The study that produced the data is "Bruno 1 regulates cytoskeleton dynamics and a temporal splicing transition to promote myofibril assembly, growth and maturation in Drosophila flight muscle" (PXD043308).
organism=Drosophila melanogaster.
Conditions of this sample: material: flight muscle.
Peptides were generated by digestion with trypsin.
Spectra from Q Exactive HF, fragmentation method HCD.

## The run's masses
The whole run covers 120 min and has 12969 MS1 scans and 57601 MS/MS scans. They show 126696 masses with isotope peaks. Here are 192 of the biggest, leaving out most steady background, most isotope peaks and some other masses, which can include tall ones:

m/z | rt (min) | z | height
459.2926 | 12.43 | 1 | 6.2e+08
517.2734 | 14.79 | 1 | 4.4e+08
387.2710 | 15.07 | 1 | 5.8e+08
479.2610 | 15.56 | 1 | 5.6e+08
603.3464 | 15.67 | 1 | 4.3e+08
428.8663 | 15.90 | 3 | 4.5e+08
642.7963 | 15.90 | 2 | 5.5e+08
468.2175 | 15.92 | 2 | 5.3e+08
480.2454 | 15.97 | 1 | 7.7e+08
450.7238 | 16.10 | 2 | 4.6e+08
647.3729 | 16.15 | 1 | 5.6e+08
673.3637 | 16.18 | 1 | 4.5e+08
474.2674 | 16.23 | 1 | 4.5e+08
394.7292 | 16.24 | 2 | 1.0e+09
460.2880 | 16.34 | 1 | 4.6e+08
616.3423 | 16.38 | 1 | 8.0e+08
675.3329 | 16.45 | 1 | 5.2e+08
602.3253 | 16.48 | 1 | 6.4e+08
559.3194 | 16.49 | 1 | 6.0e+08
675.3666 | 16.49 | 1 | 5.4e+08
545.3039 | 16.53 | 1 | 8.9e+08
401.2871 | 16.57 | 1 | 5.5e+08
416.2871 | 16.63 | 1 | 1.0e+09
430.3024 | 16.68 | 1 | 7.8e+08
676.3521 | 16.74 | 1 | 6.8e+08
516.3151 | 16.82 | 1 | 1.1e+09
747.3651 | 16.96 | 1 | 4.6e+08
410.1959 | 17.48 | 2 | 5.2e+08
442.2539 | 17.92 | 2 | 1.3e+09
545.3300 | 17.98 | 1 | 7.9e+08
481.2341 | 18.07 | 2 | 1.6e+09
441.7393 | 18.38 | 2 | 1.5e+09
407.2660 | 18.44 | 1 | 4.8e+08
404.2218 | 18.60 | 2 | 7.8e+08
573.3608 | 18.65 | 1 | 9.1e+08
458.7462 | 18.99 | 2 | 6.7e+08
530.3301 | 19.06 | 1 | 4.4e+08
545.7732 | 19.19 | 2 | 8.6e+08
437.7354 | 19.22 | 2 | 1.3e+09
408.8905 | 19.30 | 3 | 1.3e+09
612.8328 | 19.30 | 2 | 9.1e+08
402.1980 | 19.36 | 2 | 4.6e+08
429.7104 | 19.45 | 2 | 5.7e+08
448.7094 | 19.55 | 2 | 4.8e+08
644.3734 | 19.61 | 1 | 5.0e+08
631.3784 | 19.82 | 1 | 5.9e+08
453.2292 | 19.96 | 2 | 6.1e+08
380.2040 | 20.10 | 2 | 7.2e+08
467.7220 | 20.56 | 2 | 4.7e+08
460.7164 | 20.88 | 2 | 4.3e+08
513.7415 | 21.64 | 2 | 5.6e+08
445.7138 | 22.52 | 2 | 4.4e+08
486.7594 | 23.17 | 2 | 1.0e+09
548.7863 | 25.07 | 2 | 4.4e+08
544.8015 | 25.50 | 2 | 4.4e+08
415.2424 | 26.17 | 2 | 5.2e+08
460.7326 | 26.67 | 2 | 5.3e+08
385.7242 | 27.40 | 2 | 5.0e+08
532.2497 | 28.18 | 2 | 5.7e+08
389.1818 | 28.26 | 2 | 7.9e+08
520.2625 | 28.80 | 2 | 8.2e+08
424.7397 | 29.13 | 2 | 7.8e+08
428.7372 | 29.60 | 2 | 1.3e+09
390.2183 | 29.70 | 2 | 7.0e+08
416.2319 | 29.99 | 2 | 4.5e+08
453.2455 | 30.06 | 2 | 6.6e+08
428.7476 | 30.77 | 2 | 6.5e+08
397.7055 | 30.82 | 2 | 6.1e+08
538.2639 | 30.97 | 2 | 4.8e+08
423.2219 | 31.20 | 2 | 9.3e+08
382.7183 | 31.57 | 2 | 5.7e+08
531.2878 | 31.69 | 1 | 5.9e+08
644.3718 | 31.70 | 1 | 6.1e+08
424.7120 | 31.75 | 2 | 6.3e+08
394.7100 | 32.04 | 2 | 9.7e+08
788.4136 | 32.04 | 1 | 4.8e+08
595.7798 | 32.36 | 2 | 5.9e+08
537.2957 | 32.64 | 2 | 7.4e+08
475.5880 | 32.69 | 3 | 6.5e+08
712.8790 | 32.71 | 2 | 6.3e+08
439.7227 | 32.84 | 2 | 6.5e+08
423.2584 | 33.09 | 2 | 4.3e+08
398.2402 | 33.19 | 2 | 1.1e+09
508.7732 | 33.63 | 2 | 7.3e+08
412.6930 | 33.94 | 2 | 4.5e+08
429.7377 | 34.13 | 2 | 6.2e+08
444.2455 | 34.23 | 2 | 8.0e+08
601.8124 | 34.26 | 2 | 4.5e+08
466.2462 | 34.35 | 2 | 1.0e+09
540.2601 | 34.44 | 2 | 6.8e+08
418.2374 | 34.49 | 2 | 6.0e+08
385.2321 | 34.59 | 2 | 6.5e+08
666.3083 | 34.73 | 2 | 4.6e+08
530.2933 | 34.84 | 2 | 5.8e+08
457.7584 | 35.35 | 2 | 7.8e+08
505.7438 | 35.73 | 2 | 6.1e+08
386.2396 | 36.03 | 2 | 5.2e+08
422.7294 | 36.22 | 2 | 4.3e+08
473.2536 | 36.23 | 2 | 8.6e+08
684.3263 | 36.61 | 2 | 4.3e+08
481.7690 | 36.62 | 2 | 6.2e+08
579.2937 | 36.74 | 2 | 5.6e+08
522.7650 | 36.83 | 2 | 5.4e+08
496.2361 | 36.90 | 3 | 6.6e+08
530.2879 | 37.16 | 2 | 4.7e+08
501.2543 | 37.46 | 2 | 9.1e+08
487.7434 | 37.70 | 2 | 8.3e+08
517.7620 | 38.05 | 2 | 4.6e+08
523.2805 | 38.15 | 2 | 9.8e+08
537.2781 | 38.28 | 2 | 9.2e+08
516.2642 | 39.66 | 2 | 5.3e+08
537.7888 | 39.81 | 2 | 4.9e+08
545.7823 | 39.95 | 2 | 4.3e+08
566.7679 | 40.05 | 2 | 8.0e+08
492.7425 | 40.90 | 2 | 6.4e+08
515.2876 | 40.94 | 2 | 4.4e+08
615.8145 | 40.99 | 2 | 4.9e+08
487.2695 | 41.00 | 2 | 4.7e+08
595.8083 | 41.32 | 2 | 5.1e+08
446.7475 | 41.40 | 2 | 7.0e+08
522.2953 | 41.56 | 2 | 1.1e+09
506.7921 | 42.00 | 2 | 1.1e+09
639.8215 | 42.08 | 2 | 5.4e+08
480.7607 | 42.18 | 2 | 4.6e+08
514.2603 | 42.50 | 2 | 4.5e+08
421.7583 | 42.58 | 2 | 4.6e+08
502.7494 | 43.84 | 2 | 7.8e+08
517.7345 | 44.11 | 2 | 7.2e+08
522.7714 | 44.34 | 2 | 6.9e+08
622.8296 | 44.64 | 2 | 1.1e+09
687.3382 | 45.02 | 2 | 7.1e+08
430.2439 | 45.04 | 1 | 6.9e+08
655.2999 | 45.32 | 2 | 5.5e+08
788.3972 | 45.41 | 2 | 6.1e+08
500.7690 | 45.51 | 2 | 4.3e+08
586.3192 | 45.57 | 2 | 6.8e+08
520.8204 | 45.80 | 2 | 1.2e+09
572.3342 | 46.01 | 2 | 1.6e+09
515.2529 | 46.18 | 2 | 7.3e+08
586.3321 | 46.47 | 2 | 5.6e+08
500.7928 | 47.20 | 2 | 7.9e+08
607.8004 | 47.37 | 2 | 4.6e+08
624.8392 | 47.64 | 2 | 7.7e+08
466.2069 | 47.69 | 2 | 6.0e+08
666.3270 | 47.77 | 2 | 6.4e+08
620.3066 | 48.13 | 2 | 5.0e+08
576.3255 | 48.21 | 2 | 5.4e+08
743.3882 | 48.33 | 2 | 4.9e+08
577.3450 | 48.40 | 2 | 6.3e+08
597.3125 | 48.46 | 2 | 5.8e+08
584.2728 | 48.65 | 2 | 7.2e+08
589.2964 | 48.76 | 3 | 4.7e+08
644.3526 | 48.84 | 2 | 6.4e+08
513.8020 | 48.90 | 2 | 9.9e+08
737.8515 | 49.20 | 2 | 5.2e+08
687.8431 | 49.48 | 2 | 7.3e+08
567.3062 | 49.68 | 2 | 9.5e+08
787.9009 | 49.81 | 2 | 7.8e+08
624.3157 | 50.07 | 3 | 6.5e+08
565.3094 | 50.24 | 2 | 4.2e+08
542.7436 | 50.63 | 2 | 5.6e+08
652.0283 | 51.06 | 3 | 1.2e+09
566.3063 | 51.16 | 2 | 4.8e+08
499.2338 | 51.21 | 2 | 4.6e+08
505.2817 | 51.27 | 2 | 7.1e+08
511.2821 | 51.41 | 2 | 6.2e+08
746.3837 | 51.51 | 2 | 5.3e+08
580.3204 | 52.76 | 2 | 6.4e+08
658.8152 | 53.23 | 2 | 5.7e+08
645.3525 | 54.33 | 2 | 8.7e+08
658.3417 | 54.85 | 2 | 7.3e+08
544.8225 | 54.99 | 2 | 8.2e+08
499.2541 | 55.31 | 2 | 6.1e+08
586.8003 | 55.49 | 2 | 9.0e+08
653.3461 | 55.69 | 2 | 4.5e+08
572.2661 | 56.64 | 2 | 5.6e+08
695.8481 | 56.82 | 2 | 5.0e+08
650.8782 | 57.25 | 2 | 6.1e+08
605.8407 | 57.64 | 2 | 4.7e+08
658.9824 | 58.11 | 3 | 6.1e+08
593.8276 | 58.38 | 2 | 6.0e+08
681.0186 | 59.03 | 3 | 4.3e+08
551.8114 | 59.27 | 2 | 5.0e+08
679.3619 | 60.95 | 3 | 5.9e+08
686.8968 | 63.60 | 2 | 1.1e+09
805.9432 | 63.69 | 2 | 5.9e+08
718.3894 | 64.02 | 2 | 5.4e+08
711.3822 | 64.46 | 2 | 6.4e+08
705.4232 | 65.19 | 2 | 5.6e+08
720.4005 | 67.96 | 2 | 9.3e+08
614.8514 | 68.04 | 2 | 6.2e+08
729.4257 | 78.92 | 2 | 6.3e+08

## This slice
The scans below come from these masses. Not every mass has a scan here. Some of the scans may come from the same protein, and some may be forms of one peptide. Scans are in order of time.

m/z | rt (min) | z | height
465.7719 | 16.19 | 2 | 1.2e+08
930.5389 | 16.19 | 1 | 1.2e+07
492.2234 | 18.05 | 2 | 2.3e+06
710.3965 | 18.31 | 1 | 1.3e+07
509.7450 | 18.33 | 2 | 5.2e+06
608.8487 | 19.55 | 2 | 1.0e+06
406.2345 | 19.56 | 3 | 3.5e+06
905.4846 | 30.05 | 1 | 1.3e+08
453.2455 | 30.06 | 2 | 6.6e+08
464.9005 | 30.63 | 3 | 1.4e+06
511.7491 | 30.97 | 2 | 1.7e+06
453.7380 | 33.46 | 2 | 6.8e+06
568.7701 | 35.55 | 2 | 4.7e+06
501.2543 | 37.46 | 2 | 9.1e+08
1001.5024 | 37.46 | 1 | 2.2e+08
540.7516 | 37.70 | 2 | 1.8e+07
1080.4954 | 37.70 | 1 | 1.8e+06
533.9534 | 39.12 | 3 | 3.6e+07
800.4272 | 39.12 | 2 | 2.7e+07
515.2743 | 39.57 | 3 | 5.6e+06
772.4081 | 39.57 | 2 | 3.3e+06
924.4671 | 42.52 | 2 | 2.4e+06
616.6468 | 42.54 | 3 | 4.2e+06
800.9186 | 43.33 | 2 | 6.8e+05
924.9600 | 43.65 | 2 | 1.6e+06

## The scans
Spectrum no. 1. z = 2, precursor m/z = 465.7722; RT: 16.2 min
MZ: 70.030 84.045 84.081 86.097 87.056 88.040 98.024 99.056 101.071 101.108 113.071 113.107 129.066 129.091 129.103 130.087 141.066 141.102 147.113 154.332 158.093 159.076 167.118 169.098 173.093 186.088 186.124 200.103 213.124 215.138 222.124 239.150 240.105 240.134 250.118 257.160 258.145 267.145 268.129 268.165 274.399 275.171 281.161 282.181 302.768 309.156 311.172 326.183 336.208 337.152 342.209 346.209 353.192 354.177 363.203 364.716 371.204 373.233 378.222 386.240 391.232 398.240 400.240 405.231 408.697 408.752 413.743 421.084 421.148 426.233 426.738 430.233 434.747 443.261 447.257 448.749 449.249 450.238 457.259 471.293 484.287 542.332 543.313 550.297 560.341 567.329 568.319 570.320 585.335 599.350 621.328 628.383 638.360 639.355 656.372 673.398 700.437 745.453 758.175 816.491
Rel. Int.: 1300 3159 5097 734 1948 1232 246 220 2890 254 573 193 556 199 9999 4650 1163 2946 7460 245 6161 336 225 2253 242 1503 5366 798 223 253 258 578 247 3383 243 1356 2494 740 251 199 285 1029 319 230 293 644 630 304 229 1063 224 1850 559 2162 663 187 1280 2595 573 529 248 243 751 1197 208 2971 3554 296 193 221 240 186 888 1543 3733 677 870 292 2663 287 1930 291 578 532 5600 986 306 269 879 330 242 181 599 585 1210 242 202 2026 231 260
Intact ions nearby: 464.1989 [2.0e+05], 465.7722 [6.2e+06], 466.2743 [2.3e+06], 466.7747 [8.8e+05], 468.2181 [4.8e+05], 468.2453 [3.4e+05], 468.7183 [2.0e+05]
Rank 1: NAK[Carbamidomethyl]LTAQK
ID confidence: fairly confident
Alternatives: none
From: Myosin heavy chain, muscle (Mhc, P05661)
Peak identities: 147.113 y1, 275.171 y2, 346.209 y3, 447.257 y4, 560.341 y5, 745.453 y6, 373.233 y6²⁺, 816.491 y7, 408.752 y7²⁺, 186.088 b2, 371.204 b3, 484.287 b4, 585.335 b5, 656.372 b6, 129.103 y1-H2O, 130.087 y1-NH3, 257.160 y2-H2O, 258.145 y2-NH3, 430.233 y4-NH3, 542.332 y5-H2O, 543.313 y5-NH3, 364.716 y6-NH3²⁺, 400.240 y7-NH3²⁺, 353.192 b3-H2O, 354.177 b3-NH3, 567.329 b5-H2O, 638.360 b6-H2O, 87.056 a1, 158.093 a2, 628.383 a6, 457.259 precursor-NH3²⁺, 173.093 internal TA, 200.103 internal AQ, 215.138 internal LT, 471.293 internal AK[Carbamidomethyl]LT, 84.045 imm. Q-NH3, 84.081 imm. K-NH3, 86.097 imm. L/I, 101.071 imm. Q, 101.108 imm. K

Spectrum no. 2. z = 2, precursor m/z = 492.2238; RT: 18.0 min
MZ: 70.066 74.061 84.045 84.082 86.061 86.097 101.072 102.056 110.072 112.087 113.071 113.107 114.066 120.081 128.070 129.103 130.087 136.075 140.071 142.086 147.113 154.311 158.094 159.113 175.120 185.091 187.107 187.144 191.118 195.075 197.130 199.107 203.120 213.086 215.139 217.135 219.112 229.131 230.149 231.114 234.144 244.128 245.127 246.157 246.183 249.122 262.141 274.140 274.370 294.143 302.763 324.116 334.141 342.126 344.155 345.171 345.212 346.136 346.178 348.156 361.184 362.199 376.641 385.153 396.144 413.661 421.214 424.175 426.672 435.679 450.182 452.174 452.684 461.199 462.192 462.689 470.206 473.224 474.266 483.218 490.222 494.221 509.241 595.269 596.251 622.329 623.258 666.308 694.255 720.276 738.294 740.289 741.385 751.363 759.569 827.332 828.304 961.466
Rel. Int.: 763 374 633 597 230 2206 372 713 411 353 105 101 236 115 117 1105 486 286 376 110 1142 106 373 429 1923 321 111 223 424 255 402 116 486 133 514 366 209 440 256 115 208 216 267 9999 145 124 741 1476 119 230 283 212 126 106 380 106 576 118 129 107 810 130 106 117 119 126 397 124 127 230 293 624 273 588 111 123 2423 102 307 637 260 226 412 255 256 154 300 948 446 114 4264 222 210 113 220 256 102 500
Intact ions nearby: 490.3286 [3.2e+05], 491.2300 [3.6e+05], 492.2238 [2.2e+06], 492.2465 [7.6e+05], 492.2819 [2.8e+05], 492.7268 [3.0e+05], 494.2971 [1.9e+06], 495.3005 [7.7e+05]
Rank 1: LTQEEDAR and a sodium ion in place of a proton (+21.982 Da), position not fixed by the fragments
ID confidence: fairly confident
Alternatives: none
From: Myosin heavy chain, muscle (Mhc, P05661)
Peak identities: 175.120 y1, 246.157 y2, 361.184 y3, 490.222 y4, 385.153 y6²⁺, 435.679 y7²⁺, 215.139 b2, 494.221 b4, 623.258 b5, 738.294 b6, 158.094 y1-NH3, 229.131 y2-NH3, 344.155 y3-NH3, 376.641 y6-NH3²⁺, 426.672 y7-H2O²⁺, 197.130 b2-H2O, 720.276 b6-H2O, 187.144 a2, 595.269 a5, 483.218 precursor-H2O²⁺, 74.061 imm. T, 84.045 imm. E-H2O, 86.097 imm. L/I, 101.072 imm. Q, 102.056 imm. E, 112.087 imm. R-NH3

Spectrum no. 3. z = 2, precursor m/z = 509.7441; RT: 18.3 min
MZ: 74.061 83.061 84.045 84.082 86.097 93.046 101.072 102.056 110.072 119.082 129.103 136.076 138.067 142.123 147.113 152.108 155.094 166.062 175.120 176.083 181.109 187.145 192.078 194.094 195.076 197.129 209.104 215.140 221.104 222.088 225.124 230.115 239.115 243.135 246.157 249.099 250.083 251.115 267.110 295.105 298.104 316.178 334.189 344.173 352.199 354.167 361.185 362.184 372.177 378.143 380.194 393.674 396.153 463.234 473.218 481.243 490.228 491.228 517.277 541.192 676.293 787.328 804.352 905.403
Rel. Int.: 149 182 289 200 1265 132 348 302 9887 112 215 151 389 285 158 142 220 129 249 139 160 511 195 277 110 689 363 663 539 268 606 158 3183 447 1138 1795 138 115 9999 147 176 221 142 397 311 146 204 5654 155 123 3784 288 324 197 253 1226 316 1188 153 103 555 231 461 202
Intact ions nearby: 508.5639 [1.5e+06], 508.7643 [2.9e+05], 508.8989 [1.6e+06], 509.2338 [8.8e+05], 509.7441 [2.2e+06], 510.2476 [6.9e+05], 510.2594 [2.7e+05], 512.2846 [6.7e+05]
Rank 1: LTQE[Carbamidomethyl]EDAR
ID confidence: tentative
Alternatives: none
From: Myosin heavy chain, muscle (Mhc, P05661), if the peptide is right
Peak identities: 175.120 y1, 246.157 y2, 361.185 y3, 490.228 y4, 676.293 y5, 804.352 y6, 905.403 y7, 215.140 b2, 787.328 y6-NH3, 393.674 y6-H2O²⁺, 197.129 b2-H2O, 187.145 a2, 74.061 imm. T, 84.045 imm. E-H2O, 86.097 imm. L/I, 101.072 imm. Q, 102.056 imm. E

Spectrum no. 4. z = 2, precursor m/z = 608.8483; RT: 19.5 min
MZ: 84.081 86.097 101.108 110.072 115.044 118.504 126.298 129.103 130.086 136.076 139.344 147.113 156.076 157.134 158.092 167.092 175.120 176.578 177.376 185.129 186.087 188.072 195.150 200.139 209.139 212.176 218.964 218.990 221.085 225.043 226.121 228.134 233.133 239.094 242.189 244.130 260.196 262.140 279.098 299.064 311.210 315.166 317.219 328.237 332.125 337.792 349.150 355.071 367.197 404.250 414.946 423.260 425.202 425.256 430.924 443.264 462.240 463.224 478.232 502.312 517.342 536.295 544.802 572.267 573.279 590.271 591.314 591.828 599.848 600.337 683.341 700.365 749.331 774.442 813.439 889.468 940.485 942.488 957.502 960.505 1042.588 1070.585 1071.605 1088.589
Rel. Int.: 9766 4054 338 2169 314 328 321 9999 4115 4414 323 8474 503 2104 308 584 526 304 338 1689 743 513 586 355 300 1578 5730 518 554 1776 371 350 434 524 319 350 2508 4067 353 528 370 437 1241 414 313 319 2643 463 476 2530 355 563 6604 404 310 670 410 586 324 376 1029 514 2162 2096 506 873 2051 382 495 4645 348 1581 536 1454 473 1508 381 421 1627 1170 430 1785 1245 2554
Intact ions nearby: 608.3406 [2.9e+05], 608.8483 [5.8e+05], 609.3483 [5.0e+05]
Rank 1: KKADQEISGLK
ID confidence: confident
Alternatives: none
From: Myosin heavy chain, muscle (Mhc, P05661)
Peak identities: 147.113 y1, 260.196 y2, 317.219 y3, 404.250 y4, 517.342 y5, 774.442 y7, 889.468 y8, 960.505 y9, 1088.589 y10, 544.802 y10²⁺, 328.237 b3, 443.264 b4, 700.365 b6, 813.439 b7, 957.502 b9, 1070.585 b10, 129.103 y1-H2O, 130.086 y1-NH3, 242.189 y2-H2O, 942.488 y9-H2O, 536.295 y10-NH3²⁺, 311.210 b3-NH3, 425.256 b4-H2O, 683.341 b6-NH3, 940.485 b9-NH3, 101.108 a1, 1042.588 a10, 599.848 precursor-H2O²⁺, 600.337 precursor-NH3²⁺, 315.166 internal KAD, 84.081 imm. K-NH3, 86.097 imm. L/I

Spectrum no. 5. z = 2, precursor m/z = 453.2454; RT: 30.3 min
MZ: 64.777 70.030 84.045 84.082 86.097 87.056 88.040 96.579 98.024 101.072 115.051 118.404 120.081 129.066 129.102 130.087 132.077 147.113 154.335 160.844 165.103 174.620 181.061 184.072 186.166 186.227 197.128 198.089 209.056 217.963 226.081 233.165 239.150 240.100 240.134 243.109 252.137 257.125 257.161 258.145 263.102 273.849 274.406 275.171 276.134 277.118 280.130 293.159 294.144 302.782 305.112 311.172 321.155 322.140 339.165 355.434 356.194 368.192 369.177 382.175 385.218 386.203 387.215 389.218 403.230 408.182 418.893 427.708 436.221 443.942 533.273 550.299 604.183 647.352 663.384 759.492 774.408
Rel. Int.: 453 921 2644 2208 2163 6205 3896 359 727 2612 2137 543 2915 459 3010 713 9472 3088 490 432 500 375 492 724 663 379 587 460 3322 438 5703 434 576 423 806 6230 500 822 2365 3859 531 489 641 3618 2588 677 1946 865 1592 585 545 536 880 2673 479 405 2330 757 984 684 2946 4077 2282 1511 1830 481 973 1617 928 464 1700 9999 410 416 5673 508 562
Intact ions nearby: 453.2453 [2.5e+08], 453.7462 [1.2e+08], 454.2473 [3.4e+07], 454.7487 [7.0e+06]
Rank 1: NQLFQQK
ID confidence: confident
Alternatives: none
From: Myosin heavy chain, muscle (Mhc, P05661)
Peak identities: 147.113 y1, 275.171 y2, 403.230 y3, 550.299 y4, 663.384 y5, 243.109 b2, 356.194 b3, 129.102 y1-H2O, 130.087 y1-NH3, 257.161 y2-H2O, 258.145 y2-NH3, 385.218 y3-H2O, 386.203 y3-NH3, 533.273 y4-NH3, 774.408 y6-NH3, 226.081 b2-NH3, 339.165 b3-NH3, 87.056 a1, 257.125 internal QQ, 276.134 internal FQ, 389.218 internal QLF, 84.045 imm. Q-NH3, 84.082 imm. K-NH3, 86.097 imm. L/I, 101.072 imm. Q, 120.081 imm. F

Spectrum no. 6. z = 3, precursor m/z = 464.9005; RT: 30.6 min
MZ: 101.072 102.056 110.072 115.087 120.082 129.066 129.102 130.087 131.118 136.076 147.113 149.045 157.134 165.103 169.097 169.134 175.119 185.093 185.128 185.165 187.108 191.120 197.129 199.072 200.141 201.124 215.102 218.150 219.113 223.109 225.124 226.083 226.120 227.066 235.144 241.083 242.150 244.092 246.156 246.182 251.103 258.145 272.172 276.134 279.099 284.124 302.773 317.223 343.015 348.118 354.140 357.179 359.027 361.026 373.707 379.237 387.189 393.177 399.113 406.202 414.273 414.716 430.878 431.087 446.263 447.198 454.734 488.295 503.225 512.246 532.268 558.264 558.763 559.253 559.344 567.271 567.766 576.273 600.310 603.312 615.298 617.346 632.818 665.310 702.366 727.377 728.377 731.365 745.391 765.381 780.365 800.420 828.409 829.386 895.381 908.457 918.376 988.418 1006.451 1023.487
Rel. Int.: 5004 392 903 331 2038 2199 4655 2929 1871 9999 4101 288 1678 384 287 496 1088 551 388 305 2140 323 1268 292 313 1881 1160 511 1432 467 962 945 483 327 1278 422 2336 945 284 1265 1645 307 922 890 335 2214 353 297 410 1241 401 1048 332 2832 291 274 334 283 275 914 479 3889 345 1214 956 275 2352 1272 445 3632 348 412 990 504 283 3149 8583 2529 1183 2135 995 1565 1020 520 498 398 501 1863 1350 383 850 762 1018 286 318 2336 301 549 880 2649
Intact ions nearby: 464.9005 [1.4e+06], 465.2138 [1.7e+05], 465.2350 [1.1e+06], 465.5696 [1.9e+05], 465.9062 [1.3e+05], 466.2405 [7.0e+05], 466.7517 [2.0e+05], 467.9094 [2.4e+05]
Rank 1: GALQDYQERNAK
ID confidence: confident
Alternatives: none
From: Myosin heavy chain, muscle (Mhc, P05661)
Peak identities: 147.113 y1, 218.150 y2, 488.295 y4, 745.391 y6, 908.457 y7, 454.734 y7²⁺, 1023.487 y8, 512.246 y8²⁺, 576.273 y9²⁺, 632.818 y10²⁺, 129.066 b2, 242.150 b3, 129.102 y1-H2O, 130.087 y1-NH3, 200.141 y2-H2O, 201.124 y2-NH3, 600.310 y5-NH3, 727.377 y6-H2O, 728.377 y6-NH3, 1006.451 y8-NH3, 567.271 y9-H2O²⁺, 567.766 y9-NH3²⁺, 101.072 a2, 157.134 internal AL-CO, 185.128 internal AL, 244.092 internal QD, 251.103 internal DY-CO, 279.099 internal DY, 357.179 internal LQD, 102.056 imm. E, 136.076 imm. Y

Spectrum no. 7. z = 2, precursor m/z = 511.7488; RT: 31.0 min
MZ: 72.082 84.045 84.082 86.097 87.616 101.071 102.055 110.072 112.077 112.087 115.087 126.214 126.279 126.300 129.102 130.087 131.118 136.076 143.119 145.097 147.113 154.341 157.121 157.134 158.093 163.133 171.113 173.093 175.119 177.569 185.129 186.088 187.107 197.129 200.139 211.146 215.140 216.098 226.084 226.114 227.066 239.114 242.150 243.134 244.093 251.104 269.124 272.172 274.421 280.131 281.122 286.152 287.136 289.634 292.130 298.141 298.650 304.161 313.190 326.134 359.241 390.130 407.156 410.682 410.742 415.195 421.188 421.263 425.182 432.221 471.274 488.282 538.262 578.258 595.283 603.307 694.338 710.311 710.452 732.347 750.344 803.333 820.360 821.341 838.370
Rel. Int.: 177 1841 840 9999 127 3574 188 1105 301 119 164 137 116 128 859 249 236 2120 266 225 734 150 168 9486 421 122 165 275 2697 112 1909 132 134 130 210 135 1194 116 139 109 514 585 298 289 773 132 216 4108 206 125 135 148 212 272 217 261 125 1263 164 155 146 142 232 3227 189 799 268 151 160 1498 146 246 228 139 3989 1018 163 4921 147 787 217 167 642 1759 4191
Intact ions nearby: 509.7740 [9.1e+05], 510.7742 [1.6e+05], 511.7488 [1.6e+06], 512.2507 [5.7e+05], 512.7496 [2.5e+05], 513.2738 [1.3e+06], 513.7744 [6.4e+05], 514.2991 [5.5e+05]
Rank 1: ALQDYQER
ID confidence: confident
Alternatives: none
From: Myosin heavy chain, muscle (Mhc, P05661)
Peak identities: 175.119 y1, 304.161 y2, 432.221 y3, 595.283 y4, 710.311 y5, 838.370 y6, 185.129 b2, 313.190 b3, 158.093 y1-NH3, 286.152 y2-H2O, 287.136 y2-NH3, 415.195 y3-NH3, 578.258 y4-NH3, 289.634 y4-NH3²⁺, 820.360 y6-H2O, 821.341 y6-NH3, 410.682 y6-H2O²⁺, 157.134 a2, 216.098 internal QD-CO, 242.150 internal LQ, 244.093 internal QD, 292.130 internal YQ, 407.156 internal QDY, 84.045 imm. E-H2O, 86.097 imm. L/I, 101.071 imm. Q, 102.055 imm. E, 112.087 imm. R-NH3, 136.076 imm. Y

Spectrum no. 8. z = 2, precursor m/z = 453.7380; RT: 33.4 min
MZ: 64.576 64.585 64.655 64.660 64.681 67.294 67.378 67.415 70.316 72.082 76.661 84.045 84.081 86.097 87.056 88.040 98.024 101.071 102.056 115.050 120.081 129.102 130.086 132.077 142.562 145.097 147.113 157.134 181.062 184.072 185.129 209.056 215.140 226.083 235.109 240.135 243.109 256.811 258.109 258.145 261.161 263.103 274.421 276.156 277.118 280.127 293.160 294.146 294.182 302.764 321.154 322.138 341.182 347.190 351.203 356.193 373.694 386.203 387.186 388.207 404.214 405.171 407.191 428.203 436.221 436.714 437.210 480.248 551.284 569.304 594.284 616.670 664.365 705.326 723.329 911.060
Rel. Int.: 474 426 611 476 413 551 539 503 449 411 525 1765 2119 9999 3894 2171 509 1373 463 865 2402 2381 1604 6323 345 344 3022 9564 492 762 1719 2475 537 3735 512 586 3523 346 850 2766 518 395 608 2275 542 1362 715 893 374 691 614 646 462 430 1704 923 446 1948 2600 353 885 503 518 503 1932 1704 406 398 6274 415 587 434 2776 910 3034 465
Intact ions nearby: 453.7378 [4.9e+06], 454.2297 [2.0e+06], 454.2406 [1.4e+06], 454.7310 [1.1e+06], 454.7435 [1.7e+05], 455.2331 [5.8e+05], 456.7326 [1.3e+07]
Against scan 5, this peptide measures about 0.99 Da heavier. Recurring here: scan 5's b2, b3 and y1. Moved by the same mass: that scan's y2 to 276.156, y3 to 404.214, y4 to 551.284, y5 to 664.365.
Rank 1: NQLFQQ[Deamidated]K
ID confidence: confident
Alternatives: none
From: Myosin heavy chain, muscle (Mhc, P05661)
Peak identities: 147.113 y1, 276.156 y2, 404.214 y3, 551.284 y4, 664.365 y5, 243.109 b2, 356.193 b3, 129.102 y1-H2O, 130.086 y1-NH3, 258.145 y2-H2O, 386.203 y3-H2O, 387.186 y3-NH3, 388.207 y6-NH3²⁺, 226.083 b2-NH3, 87.056 a1, 84.045 imm. Q-NH3, 84.081 imm. K-NH3, 86.097 imm. L/I, 101.071 imm. Q, 120.081 imm. F

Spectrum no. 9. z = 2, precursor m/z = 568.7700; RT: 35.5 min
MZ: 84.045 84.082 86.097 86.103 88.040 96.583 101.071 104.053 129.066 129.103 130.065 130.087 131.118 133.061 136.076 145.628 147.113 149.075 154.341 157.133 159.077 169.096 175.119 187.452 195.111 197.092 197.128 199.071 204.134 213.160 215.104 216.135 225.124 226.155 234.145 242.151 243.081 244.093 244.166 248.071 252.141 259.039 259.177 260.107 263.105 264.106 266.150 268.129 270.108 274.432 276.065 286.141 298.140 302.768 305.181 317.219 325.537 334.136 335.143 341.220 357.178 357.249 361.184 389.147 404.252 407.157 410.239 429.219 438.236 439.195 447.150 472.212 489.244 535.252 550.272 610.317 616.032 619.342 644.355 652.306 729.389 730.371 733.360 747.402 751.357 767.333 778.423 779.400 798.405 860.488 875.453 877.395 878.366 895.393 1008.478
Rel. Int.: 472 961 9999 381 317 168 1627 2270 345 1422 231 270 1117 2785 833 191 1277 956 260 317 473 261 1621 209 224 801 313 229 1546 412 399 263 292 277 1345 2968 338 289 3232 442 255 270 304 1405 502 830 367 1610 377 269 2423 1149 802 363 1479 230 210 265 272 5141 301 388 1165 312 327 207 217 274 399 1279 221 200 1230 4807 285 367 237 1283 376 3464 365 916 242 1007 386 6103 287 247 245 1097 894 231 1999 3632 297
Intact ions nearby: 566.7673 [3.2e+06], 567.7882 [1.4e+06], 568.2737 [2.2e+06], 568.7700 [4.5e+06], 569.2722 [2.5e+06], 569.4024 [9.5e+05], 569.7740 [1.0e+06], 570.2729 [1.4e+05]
Against scan 6, the neutral mass is about 256.15 Da lighter. Recurring here: that scan's b2 and b3. Shifted by that mass: scan 6's y6 to 489.244 (y3 here), y7 to 652.306 (y4 here), y8 to 767.333 (y5 here).
Rank 1: GALQDYQE[Carbamidomethyl]R
ID confidence: fairly confident
Alternatives: none
From: Myosin heavy chain, muscle (Mhc, P05661)
Peak identities: 175.119 y1, 361.184 y2, 489.244 y3, 652.306 y4, 767.333 y5, 895.393 y6, 1008.478 y7, 129.066 b2, 242.151 b3, 472.212 y3-NH3, 878.366 y6-NH3, 439.195 y6-H2O²⁺, 101.071 a2, 357.178 internal LQD, 407.157 internal QDY, 84.045 imm. Q-NH3, 86.097 imm. L/I, 88.040 imm. D, 136.076 imm. Y

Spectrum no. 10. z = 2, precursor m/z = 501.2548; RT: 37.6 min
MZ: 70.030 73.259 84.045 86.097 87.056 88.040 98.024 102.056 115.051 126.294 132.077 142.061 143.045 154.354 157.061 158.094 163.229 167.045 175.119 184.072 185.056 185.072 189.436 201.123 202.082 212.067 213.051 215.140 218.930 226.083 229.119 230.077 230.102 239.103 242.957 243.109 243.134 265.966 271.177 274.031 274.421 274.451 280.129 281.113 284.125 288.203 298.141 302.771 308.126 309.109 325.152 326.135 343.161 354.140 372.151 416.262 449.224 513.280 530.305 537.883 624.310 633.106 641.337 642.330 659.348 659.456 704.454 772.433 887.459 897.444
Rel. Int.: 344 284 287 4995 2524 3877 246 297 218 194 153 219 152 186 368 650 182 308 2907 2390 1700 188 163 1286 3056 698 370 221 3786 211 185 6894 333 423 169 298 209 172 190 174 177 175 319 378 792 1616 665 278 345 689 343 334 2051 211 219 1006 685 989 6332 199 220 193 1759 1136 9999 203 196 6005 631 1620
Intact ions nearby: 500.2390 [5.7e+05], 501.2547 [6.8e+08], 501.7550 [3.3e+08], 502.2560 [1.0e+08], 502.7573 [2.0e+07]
Rank 1: NDLENQLR
ID confidence: confident
Alternatives: none
From: Myosin heavy chain, muscle (Mhc, P05661)
Peak identities: 175.119 y1, 288.203 y2, 416.262 y3, 530.305 y4, 659.348 y5, 772.433 y6, 887.459 y7, 230.077 b2, 343.161 b3, 158.094 y1-NH3, 271.177 y2-NH3, 513.280 y4-NH3, 641.337 y5-H2O, 212.067 b2-H2O, 213.051 b2-NH3, 325.152 b3-H2O, 326.135 b3-NH3, 87.056 a1, 202.082 a2, 201.123 internal DL-CO, 215.140 internal LE-CO, 229.119 internal DL, 243.109 internal NQ, 243.134 internal LE, 354.140 internal ENQ-H2O, 372.151 internal ENQ, 84.045 imm. E-H2O, 86.097 imm. L/I, 88.040 imm. D, 102.056 imm. E

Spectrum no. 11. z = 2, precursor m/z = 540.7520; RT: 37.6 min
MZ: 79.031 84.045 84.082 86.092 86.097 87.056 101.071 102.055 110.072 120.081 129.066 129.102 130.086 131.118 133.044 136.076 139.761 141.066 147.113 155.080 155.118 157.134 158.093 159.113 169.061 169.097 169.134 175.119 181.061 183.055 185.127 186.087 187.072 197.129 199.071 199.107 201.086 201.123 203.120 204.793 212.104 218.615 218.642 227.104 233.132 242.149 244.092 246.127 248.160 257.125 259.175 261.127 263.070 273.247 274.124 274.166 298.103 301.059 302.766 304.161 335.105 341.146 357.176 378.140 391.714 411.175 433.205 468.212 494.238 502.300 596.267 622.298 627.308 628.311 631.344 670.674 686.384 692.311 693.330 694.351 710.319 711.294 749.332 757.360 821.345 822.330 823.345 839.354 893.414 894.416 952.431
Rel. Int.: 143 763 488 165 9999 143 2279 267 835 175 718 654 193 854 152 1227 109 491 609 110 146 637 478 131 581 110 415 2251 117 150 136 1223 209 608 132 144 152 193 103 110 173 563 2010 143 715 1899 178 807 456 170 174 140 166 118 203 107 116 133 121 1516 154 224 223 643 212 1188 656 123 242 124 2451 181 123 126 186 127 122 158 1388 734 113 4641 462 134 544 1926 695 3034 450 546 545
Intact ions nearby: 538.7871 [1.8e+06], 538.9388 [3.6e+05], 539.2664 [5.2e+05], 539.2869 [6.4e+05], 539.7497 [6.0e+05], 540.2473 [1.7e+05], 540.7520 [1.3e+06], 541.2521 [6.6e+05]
Against scan 9, the neutral mass is about 56.04 Da lighter. Shared peaks include scan 9's b2, b3 and y1. Shifted by that mass: scan 9's y3 to 433.205, y4 to 596.267, y5 to 711.294, y6 to 839.354, y7 to 952.431.
Rank 1: GALQDYQ[Deamidated]ER
ID confidence: confident
Alternatives: none
From: Myosin heavy chain, muscle (Mhc, P05661)
Peak identities: 175.119 y1, 304.161 y2, 433.205 y3, 596.267 y4, 711.294 y5, 839.354 y6, 952.431 y7, 129.066 b2, 242.149 b3, 158.093 y1-NH3, 821.345 y6-H2O, 822.330 y6-NH3, 411.175 y6-H2O²⁺, 468.212 b5-NH3, 101.071 a2, 157.134 internal AL-CO, 185.127 internal AL, 244.092 internal QD, 357.176 internal LQD, 84.045 imm. E-H2O, 86.097 imm. L/I, 102.055 imm. E, 136.076 imm. Y

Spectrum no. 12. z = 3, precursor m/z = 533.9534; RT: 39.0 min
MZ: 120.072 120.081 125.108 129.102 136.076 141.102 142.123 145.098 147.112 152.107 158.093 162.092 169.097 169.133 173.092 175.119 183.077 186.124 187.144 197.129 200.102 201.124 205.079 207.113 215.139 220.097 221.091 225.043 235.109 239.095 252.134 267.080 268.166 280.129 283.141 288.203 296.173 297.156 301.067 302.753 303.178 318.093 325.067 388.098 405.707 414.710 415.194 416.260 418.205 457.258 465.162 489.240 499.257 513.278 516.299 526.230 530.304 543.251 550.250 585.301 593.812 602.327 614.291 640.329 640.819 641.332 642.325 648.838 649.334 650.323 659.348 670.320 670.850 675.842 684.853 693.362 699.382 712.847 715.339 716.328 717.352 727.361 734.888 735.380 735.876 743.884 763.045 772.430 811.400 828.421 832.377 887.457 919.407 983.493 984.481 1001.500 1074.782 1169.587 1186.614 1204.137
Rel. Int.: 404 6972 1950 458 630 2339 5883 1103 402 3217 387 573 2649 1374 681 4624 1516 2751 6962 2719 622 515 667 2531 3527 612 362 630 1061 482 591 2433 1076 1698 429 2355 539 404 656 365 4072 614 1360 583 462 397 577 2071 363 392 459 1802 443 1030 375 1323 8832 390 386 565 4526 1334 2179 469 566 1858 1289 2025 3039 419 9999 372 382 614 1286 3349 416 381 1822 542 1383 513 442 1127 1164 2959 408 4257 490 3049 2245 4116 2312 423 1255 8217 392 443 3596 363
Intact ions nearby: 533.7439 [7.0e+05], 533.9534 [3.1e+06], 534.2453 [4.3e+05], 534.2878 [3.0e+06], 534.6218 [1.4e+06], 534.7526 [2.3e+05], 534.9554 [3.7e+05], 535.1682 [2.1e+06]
Against scan 10, the neutral mass is about 598.34 Da heavier. Recurring here: that scan's y1, y2, y3, y4, y5, y6 and y7. Shifted by that mass: that scan's b2 to 828.421 (b7 here).
Rank 1: LTAQK[Carbamidomethyl]NDLENQLR
ID confidence: fairly confident
Alternatives: none
From: Myosin heavy chain, muscle (Mhc, P05661)
Peak identities: 175.119 y1, 288.203 y2, 416.260 y3, 530.304 y4, 659.348 y5, 772.430 y6, 887.457 y7, 1001.500 y8, 1186.614 y9, 593.812 y9²⁺, 693.362 y11²⁺, 743.884 y12²⁺, 215.139 b2, 828.421 b7, 414.710 b7²⁺, 158.093 y1-NH3, 513.278 y4-NH3, 641.332 y5-H2O, 642.325 y5-NH3, 983.493 y8-H2O, 984.481 y8-NH3, 1169.587 y9-NH3, 585.301 y9-NH3²⁺, 648.838 y10-H2O²⁺, 649.334 y10-NH3²⁺, 684.853 y11-NH3²⁺, 197.129 b2-H2O, 268.166 b3-H2O, 811.400 b7-NH3, 405.707 b7-H2O²⁺, 187.144 a2, 145.098 internal TA-CO, 173.092 internal TA, 200.102 internal AQ, 415.194 internal K[Carbamidomethyl]ND, 543.251 internal QK[Carbamidomethyl]ND

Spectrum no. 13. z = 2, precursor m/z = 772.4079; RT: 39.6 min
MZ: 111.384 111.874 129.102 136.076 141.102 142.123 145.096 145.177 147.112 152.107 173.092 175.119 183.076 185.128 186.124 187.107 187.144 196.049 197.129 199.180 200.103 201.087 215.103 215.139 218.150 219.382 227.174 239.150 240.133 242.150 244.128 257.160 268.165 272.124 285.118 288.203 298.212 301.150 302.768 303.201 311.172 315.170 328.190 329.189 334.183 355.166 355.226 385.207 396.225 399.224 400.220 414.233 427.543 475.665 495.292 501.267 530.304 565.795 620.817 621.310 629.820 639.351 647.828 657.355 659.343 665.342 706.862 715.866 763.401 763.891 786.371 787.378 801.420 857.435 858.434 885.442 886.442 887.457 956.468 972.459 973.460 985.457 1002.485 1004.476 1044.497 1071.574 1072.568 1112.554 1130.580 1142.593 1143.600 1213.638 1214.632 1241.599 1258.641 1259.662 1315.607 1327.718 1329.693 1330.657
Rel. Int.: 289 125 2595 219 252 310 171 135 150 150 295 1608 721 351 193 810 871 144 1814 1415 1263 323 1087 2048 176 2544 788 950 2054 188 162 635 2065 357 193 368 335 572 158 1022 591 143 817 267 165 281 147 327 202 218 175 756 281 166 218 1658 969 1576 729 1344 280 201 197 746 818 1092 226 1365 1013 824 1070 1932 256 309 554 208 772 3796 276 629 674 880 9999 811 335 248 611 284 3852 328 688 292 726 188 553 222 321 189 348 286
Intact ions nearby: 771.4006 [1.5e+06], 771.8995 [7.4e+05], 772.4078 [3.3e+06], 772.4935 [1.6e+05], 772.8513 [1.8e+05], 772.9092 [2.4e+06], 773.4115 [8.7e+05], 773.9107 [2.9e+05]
Against scan 12, this peptide measures about 56.04 Da lighter. Recurring here: that scan's b2, y1, y2, y4, y5 and y7. Shifted by that mass, divided by the ion's charge: that scan's y9 to 1130.580, y9²⁺ to 565.795, y11²⁺ to 665.342, y12²⁺ to 715.866.
Rank 1: LTAQKN[Deamidated]DLENQLR
ID confidence: confident
Alternatives: none
From: Myosin heavy chain, muscle (Mhc, P05661)
Peak identities: 175.119 y1, 288.203 y2, 530.304 y4, 659.343 y5, 887.457 y7, 1002.485 y8, 1130.580 y9, 565.795 y9²⁺, 1258.641 y10, 629.820 y10²⁺, 665.342 y11²⁺, 715.866 y12²⁺, 215.139 b2, 414.233 b4, 657.355 b6, 985.457 y8-NH3, 620.817 y10-H2O²⁺, 621.310 y10-NH3²⁺, 706.862 y12-H2O²⁺, 197.129 b2-H2O, 268.165 b3-H2O, 396.225 b4-H2O, 639.351 b6-H2O, 187.144 a2, 763.401 precursor-H2O²⁺, 763.891 precursor-NH3²⁺, 145.096 internal TA-CO, 173.092 internal TA, 200.103 internal AQ, 242.150 internal QL, 244.128 internal KN[Deamidated], 257.160 internal QK, 301.150 internal TAQ

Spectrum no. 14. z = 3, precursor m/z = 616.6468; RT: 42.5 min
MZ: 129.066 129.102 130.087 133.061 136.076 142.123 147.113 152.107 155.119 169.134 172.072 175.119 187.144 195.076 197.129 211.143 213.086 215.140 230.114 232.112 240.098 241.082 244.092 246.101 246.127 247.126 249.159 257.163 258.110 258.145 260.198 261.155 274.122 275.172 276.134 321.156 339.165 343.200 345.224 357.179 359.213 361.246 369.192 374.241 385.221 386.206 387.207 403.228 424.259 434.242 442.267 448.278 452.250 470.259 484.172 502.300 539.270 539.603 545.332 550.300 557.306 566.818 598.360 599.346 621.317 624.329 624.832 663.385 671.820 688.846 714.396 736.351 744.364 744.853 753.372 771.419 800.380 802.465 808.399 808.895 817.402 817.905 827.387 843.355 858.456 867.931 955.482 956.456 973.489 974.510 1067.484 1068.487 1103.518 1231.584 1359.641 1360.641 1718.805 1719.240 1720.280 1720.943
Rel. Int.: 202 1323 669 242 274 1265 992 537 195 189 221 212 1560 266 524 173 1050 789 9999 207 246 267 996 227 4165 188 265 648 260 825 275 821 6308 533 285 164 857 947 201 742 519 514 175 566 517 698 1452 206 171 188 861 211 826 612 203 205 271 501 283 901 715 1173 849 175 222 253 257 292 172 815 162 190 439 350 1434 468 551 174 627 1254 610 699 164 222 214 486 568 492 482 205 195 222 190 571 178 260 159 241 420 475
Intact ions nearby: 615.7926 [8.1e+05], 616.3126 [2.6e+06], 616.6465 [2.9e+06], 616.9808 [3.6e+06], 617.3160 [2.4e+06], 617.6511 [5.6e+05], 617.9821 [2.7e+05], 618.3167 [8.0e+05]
Relative to scan 5, the neutral mass is about 942.44 Da heavier. Recurring here: that scan's y1, y2, y3, y4 and y5.
Rank 1: LTQEEDARNQLFQQK
ID confidence: confident
Alternatives: none
From: Myosin heavy chain, muscle (Mhc, P05661)
Peak identities: 147.113 y1, 275.172 y2, 403.228 y3, 550.300 y4, 663.385 y5, 566.818 y9²⁺, 624.329 y10²⁺, 688.846 y11²⁺, 753.372 y12²⁺, 817.402 y13²⁺, 867.931 y14²⁺, 215.140 b2, 343.200 b3, 129.102 y1-H2O, 130.087 y1-NH3, 257.163 y2-H2O, 258.145 y2-NH3, 385.221 y3-H2O, 386.206 y3-NH3, 744.364 y12-H2O²⁺, 744.853 y12-NH3²⁺, 808.399 y13-H2O²⁺, 808.895 y13-NH3²⁺, 197.129 b2-H2O, 187.144 a2, 624.832 y10²⁺ isotope, 817.905 y13²⁺ isotope

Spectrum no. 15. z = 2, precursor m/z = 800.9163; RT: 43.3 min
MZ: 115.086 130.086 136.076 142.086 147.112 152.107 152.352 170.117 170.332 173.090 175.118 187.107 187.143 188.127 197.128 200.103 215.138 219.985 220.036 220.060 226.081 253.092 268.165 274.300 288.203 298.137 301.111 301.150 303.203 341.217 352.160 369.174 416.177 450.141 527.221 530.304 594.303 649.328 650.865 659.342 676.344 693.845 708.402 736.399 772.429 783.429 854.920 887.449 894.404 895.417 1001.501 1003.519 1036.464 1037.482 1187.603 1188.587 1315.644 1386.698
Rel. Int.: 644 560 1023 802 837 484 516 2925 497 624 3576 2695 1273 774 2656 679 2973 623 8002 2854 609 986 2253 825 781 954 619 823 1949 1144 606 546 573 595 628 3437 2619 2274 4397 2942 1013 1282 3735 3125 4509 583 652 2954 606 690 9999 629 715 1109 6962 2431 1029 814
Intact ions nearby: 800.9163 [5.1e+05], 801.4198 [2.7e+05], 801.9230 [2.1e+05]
Relative to scan 12, this peptide measures about 0.98 Da heavier. Recurring here: that scan's b2, y1, y2, y4, y5, y6, y7 and y8. Shifted by that mass, divided by the ion's charge: that scan's y9 to 1187.603, y9²⁺ to 594.303, y11²⁺ to 693.845.
Rank 1: LTAQK[Carboxymethyl]NDLENQLR
ID confidence: leaning
Alternatives: none
From: Myosin heavy chain, muscle (Mhc, P05661), if the peptide is right
Peak identities: 175.118 y1, 288.203 y2, 530.304 y4, 659.342 y5, 772.429 y6, 887.449 y7, 1001.501 y8, 1187.603 y9, 594.303 y9²⁺, 1315.644 y10, 1386.698 y11, 693.845 y11²⁺, 215.138 b2, 649.328 y10-H2O²⁺, 197.128 b2-H2O, 268.165 b3-H2O, 187.143 a2, 173.090 internal TA, 200.103 internal AQ, 301.150 internal K[Carboxymethyl]N, 416.177 internal K[Carboxymethyl]ND

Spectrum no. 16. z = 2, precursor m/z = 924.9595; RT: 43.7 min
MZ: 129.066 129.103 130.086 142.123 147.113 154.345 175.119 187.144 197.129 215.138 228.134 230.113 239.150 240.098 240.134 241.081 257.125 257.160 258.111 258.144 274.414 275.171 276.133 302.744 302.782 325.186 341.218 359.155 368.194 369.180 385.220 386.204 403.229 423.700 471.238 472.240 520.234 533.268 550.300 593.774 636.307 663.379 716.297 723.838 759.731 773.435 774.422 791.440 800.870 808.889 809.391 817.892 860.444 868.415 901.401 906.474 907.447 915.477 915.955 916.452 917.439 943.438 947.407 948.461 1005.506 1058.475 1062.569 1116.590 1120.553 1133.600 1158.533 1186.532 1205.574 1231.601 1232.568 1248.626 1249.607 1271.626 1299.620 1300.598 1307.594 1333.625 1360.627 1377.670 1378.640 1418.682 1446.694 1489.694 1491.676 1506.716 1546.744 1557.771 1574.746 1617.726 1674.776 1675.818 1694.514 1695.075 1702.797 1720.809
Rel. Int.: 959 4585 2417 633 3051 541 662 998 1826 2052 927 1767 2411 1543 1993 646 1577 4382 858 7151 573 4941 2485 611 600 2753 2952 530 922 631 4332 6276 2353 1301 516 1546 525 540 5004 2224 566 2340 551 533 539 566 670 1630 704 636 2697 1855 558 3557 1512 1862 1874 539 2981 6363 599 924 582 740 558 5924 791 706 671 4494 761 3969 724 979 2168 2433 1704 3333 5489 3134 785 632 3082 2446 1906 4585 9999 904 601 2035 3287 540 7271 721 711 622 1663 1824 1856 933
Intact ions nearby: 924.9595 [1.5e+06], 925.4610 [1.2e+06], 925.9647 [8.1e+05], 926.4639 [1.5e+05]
Compared with scan 14, the neutral mass is about 0.99 Da heavier. Recurring here: scan 14's b2, y1, y2, y3, y4 and y5. Shifted by that mass, divided by the ion's charge: scan 14's y13²⁺ to 817.892, y14²⁺ to 868.415.
Rank 1: LTQEEDARN[Deamidated]QLFQQK
ID confidence: confident
Alternatives: none
From: Myosin heavy chain, muscle (Mhc, P05661)
Peak identities: 147.113 y1, 275.171 y2, 403.229 y3, 550.300 y4, 663.379 y5, 791.440 y6, 906.474 y7, 1062.569 y8, 1133.600 y9, 1248.626 y10, 1377.670 y11, 1506.716 y12, 817.892 y13²⁺, 868.415 y14²⁺, 215.138 b2, 472.240 b4, 716.297 b6, 943.438 b8, 1058.475 b9, 1186.532 b10, 593.774 b10²⁺, 1299.620 b11, 1446.694 b12, 723.838 b12²⁺, 1574.746 b13, 1702.797 b14, 129.103 y1-H2O, 130.086 y1-NH3, 257.160 y2-H2O, 258.144 y2-NH3, 385.220 y3-H2O, 386.204 y3-NH3, 533.268 y4-NH3, 774.422 y6-NH3, 1116.590 y9-NH3, 1231.601 y10-NH3, 1360.627 y11-NH3, 1489.694 y12-NH3, 1617.726 y13-NH3, 808.889 y13-H2O²⁺, 809.391 y13-NH3²⁺, 197.129 b2-H2O, 325.186 b3-H2O, 187.144 a2, 1158.533 a10, 1271.626 a11, 1418.682 a12, 1546.744 a13, 915.955 precursor-H2O²⁺, 916.452 precursor-NH3²⁺, 230.113 internal TQ, 257.125 internal QQ, 276.133 internal FQ, 359.155 internal TQE

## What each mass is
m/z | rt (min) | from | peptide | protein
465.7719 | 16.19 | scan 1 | NAK[Carbamidomethyl]LTAQK | Mhc
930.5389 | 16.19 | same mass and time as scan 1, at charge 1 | NAK[Carbamidomethyl]LTAQK | Mhc
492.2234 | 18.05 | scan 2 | LTQEEDAR with a sodium ion in place of a proton (+21.982 Da) (unlocalised) | Mhc
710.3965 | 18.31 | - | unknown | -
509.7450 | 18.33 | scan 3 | LTQE[Carbamidomethyl]EDAR (only a guess) | Mhc, if the peptide is right
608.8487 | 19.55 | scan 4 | KKADQEISGLK | Mhc
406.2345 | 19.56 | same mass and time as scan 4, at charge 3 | KKADQEISGLK | Mhc
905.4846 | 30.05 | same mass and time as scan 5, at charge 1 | NQLFQQK | Mhc
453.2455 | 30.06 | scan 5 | NQLFQQK | Mhc
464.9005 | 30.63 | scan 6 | GALQDYQERNAK | Mhc
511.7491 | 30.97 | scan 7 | ALQDYQER | Mhc
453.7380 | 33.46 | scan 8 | NQLFQQ[Deamidated]K | Mhc
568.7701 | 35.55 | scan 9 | GALQDYQE[Carbamidomethyl]R | Mhc
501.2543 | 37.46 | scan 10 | NDLENQLR | Mhc
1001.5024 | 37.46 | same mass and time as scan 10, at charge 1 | NDLENQLR | Mhc
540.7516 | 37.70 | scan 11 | GALQDYQ[Deamidated]ER | Mhc
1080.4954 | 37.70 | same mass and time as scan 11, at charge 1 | GALQDYQ[Deamidated]ER | Mhc
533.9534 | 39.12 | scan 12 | LTAQK[Carbamidomethyl]NDLENQLR | Mhc
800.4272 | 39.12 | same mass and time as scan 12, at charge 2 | LTAQK[Carbamidomethyl]NDLENQLR | Mhc
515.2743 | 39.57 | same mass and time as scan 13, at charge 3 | LTAQKN[Deamidated]DLENQLR | Mhc
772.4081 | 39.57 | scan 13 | LTAQKN[Deamidated]DLENQLR | Mhc
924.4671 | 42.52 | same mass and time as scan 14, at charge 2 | LTQEEDARNQLFQQK | Mhc
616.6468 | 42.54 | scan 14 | LTQEEDARNQLFQQK | Mhc
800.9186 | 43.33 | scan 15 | LTAQK[Carboxymethyl]NDLENQLR (uncertain) | Mhc, if the peptide is right
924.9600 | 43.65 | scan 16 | LTQEEDARN[Deamidated]QLFQQK | Mhc

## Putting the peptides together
- Scans 1, 2, 4, 5, 6, 7, 8, 9, 10, 11, 12, 13, 14 and 16: 10 peptides of Myosin heavy chain, muscle (Mhc, P05661). These scans cover residues 895-919 and 925-950 of its 1962 residues. Scans 3 and 15 may belong here too.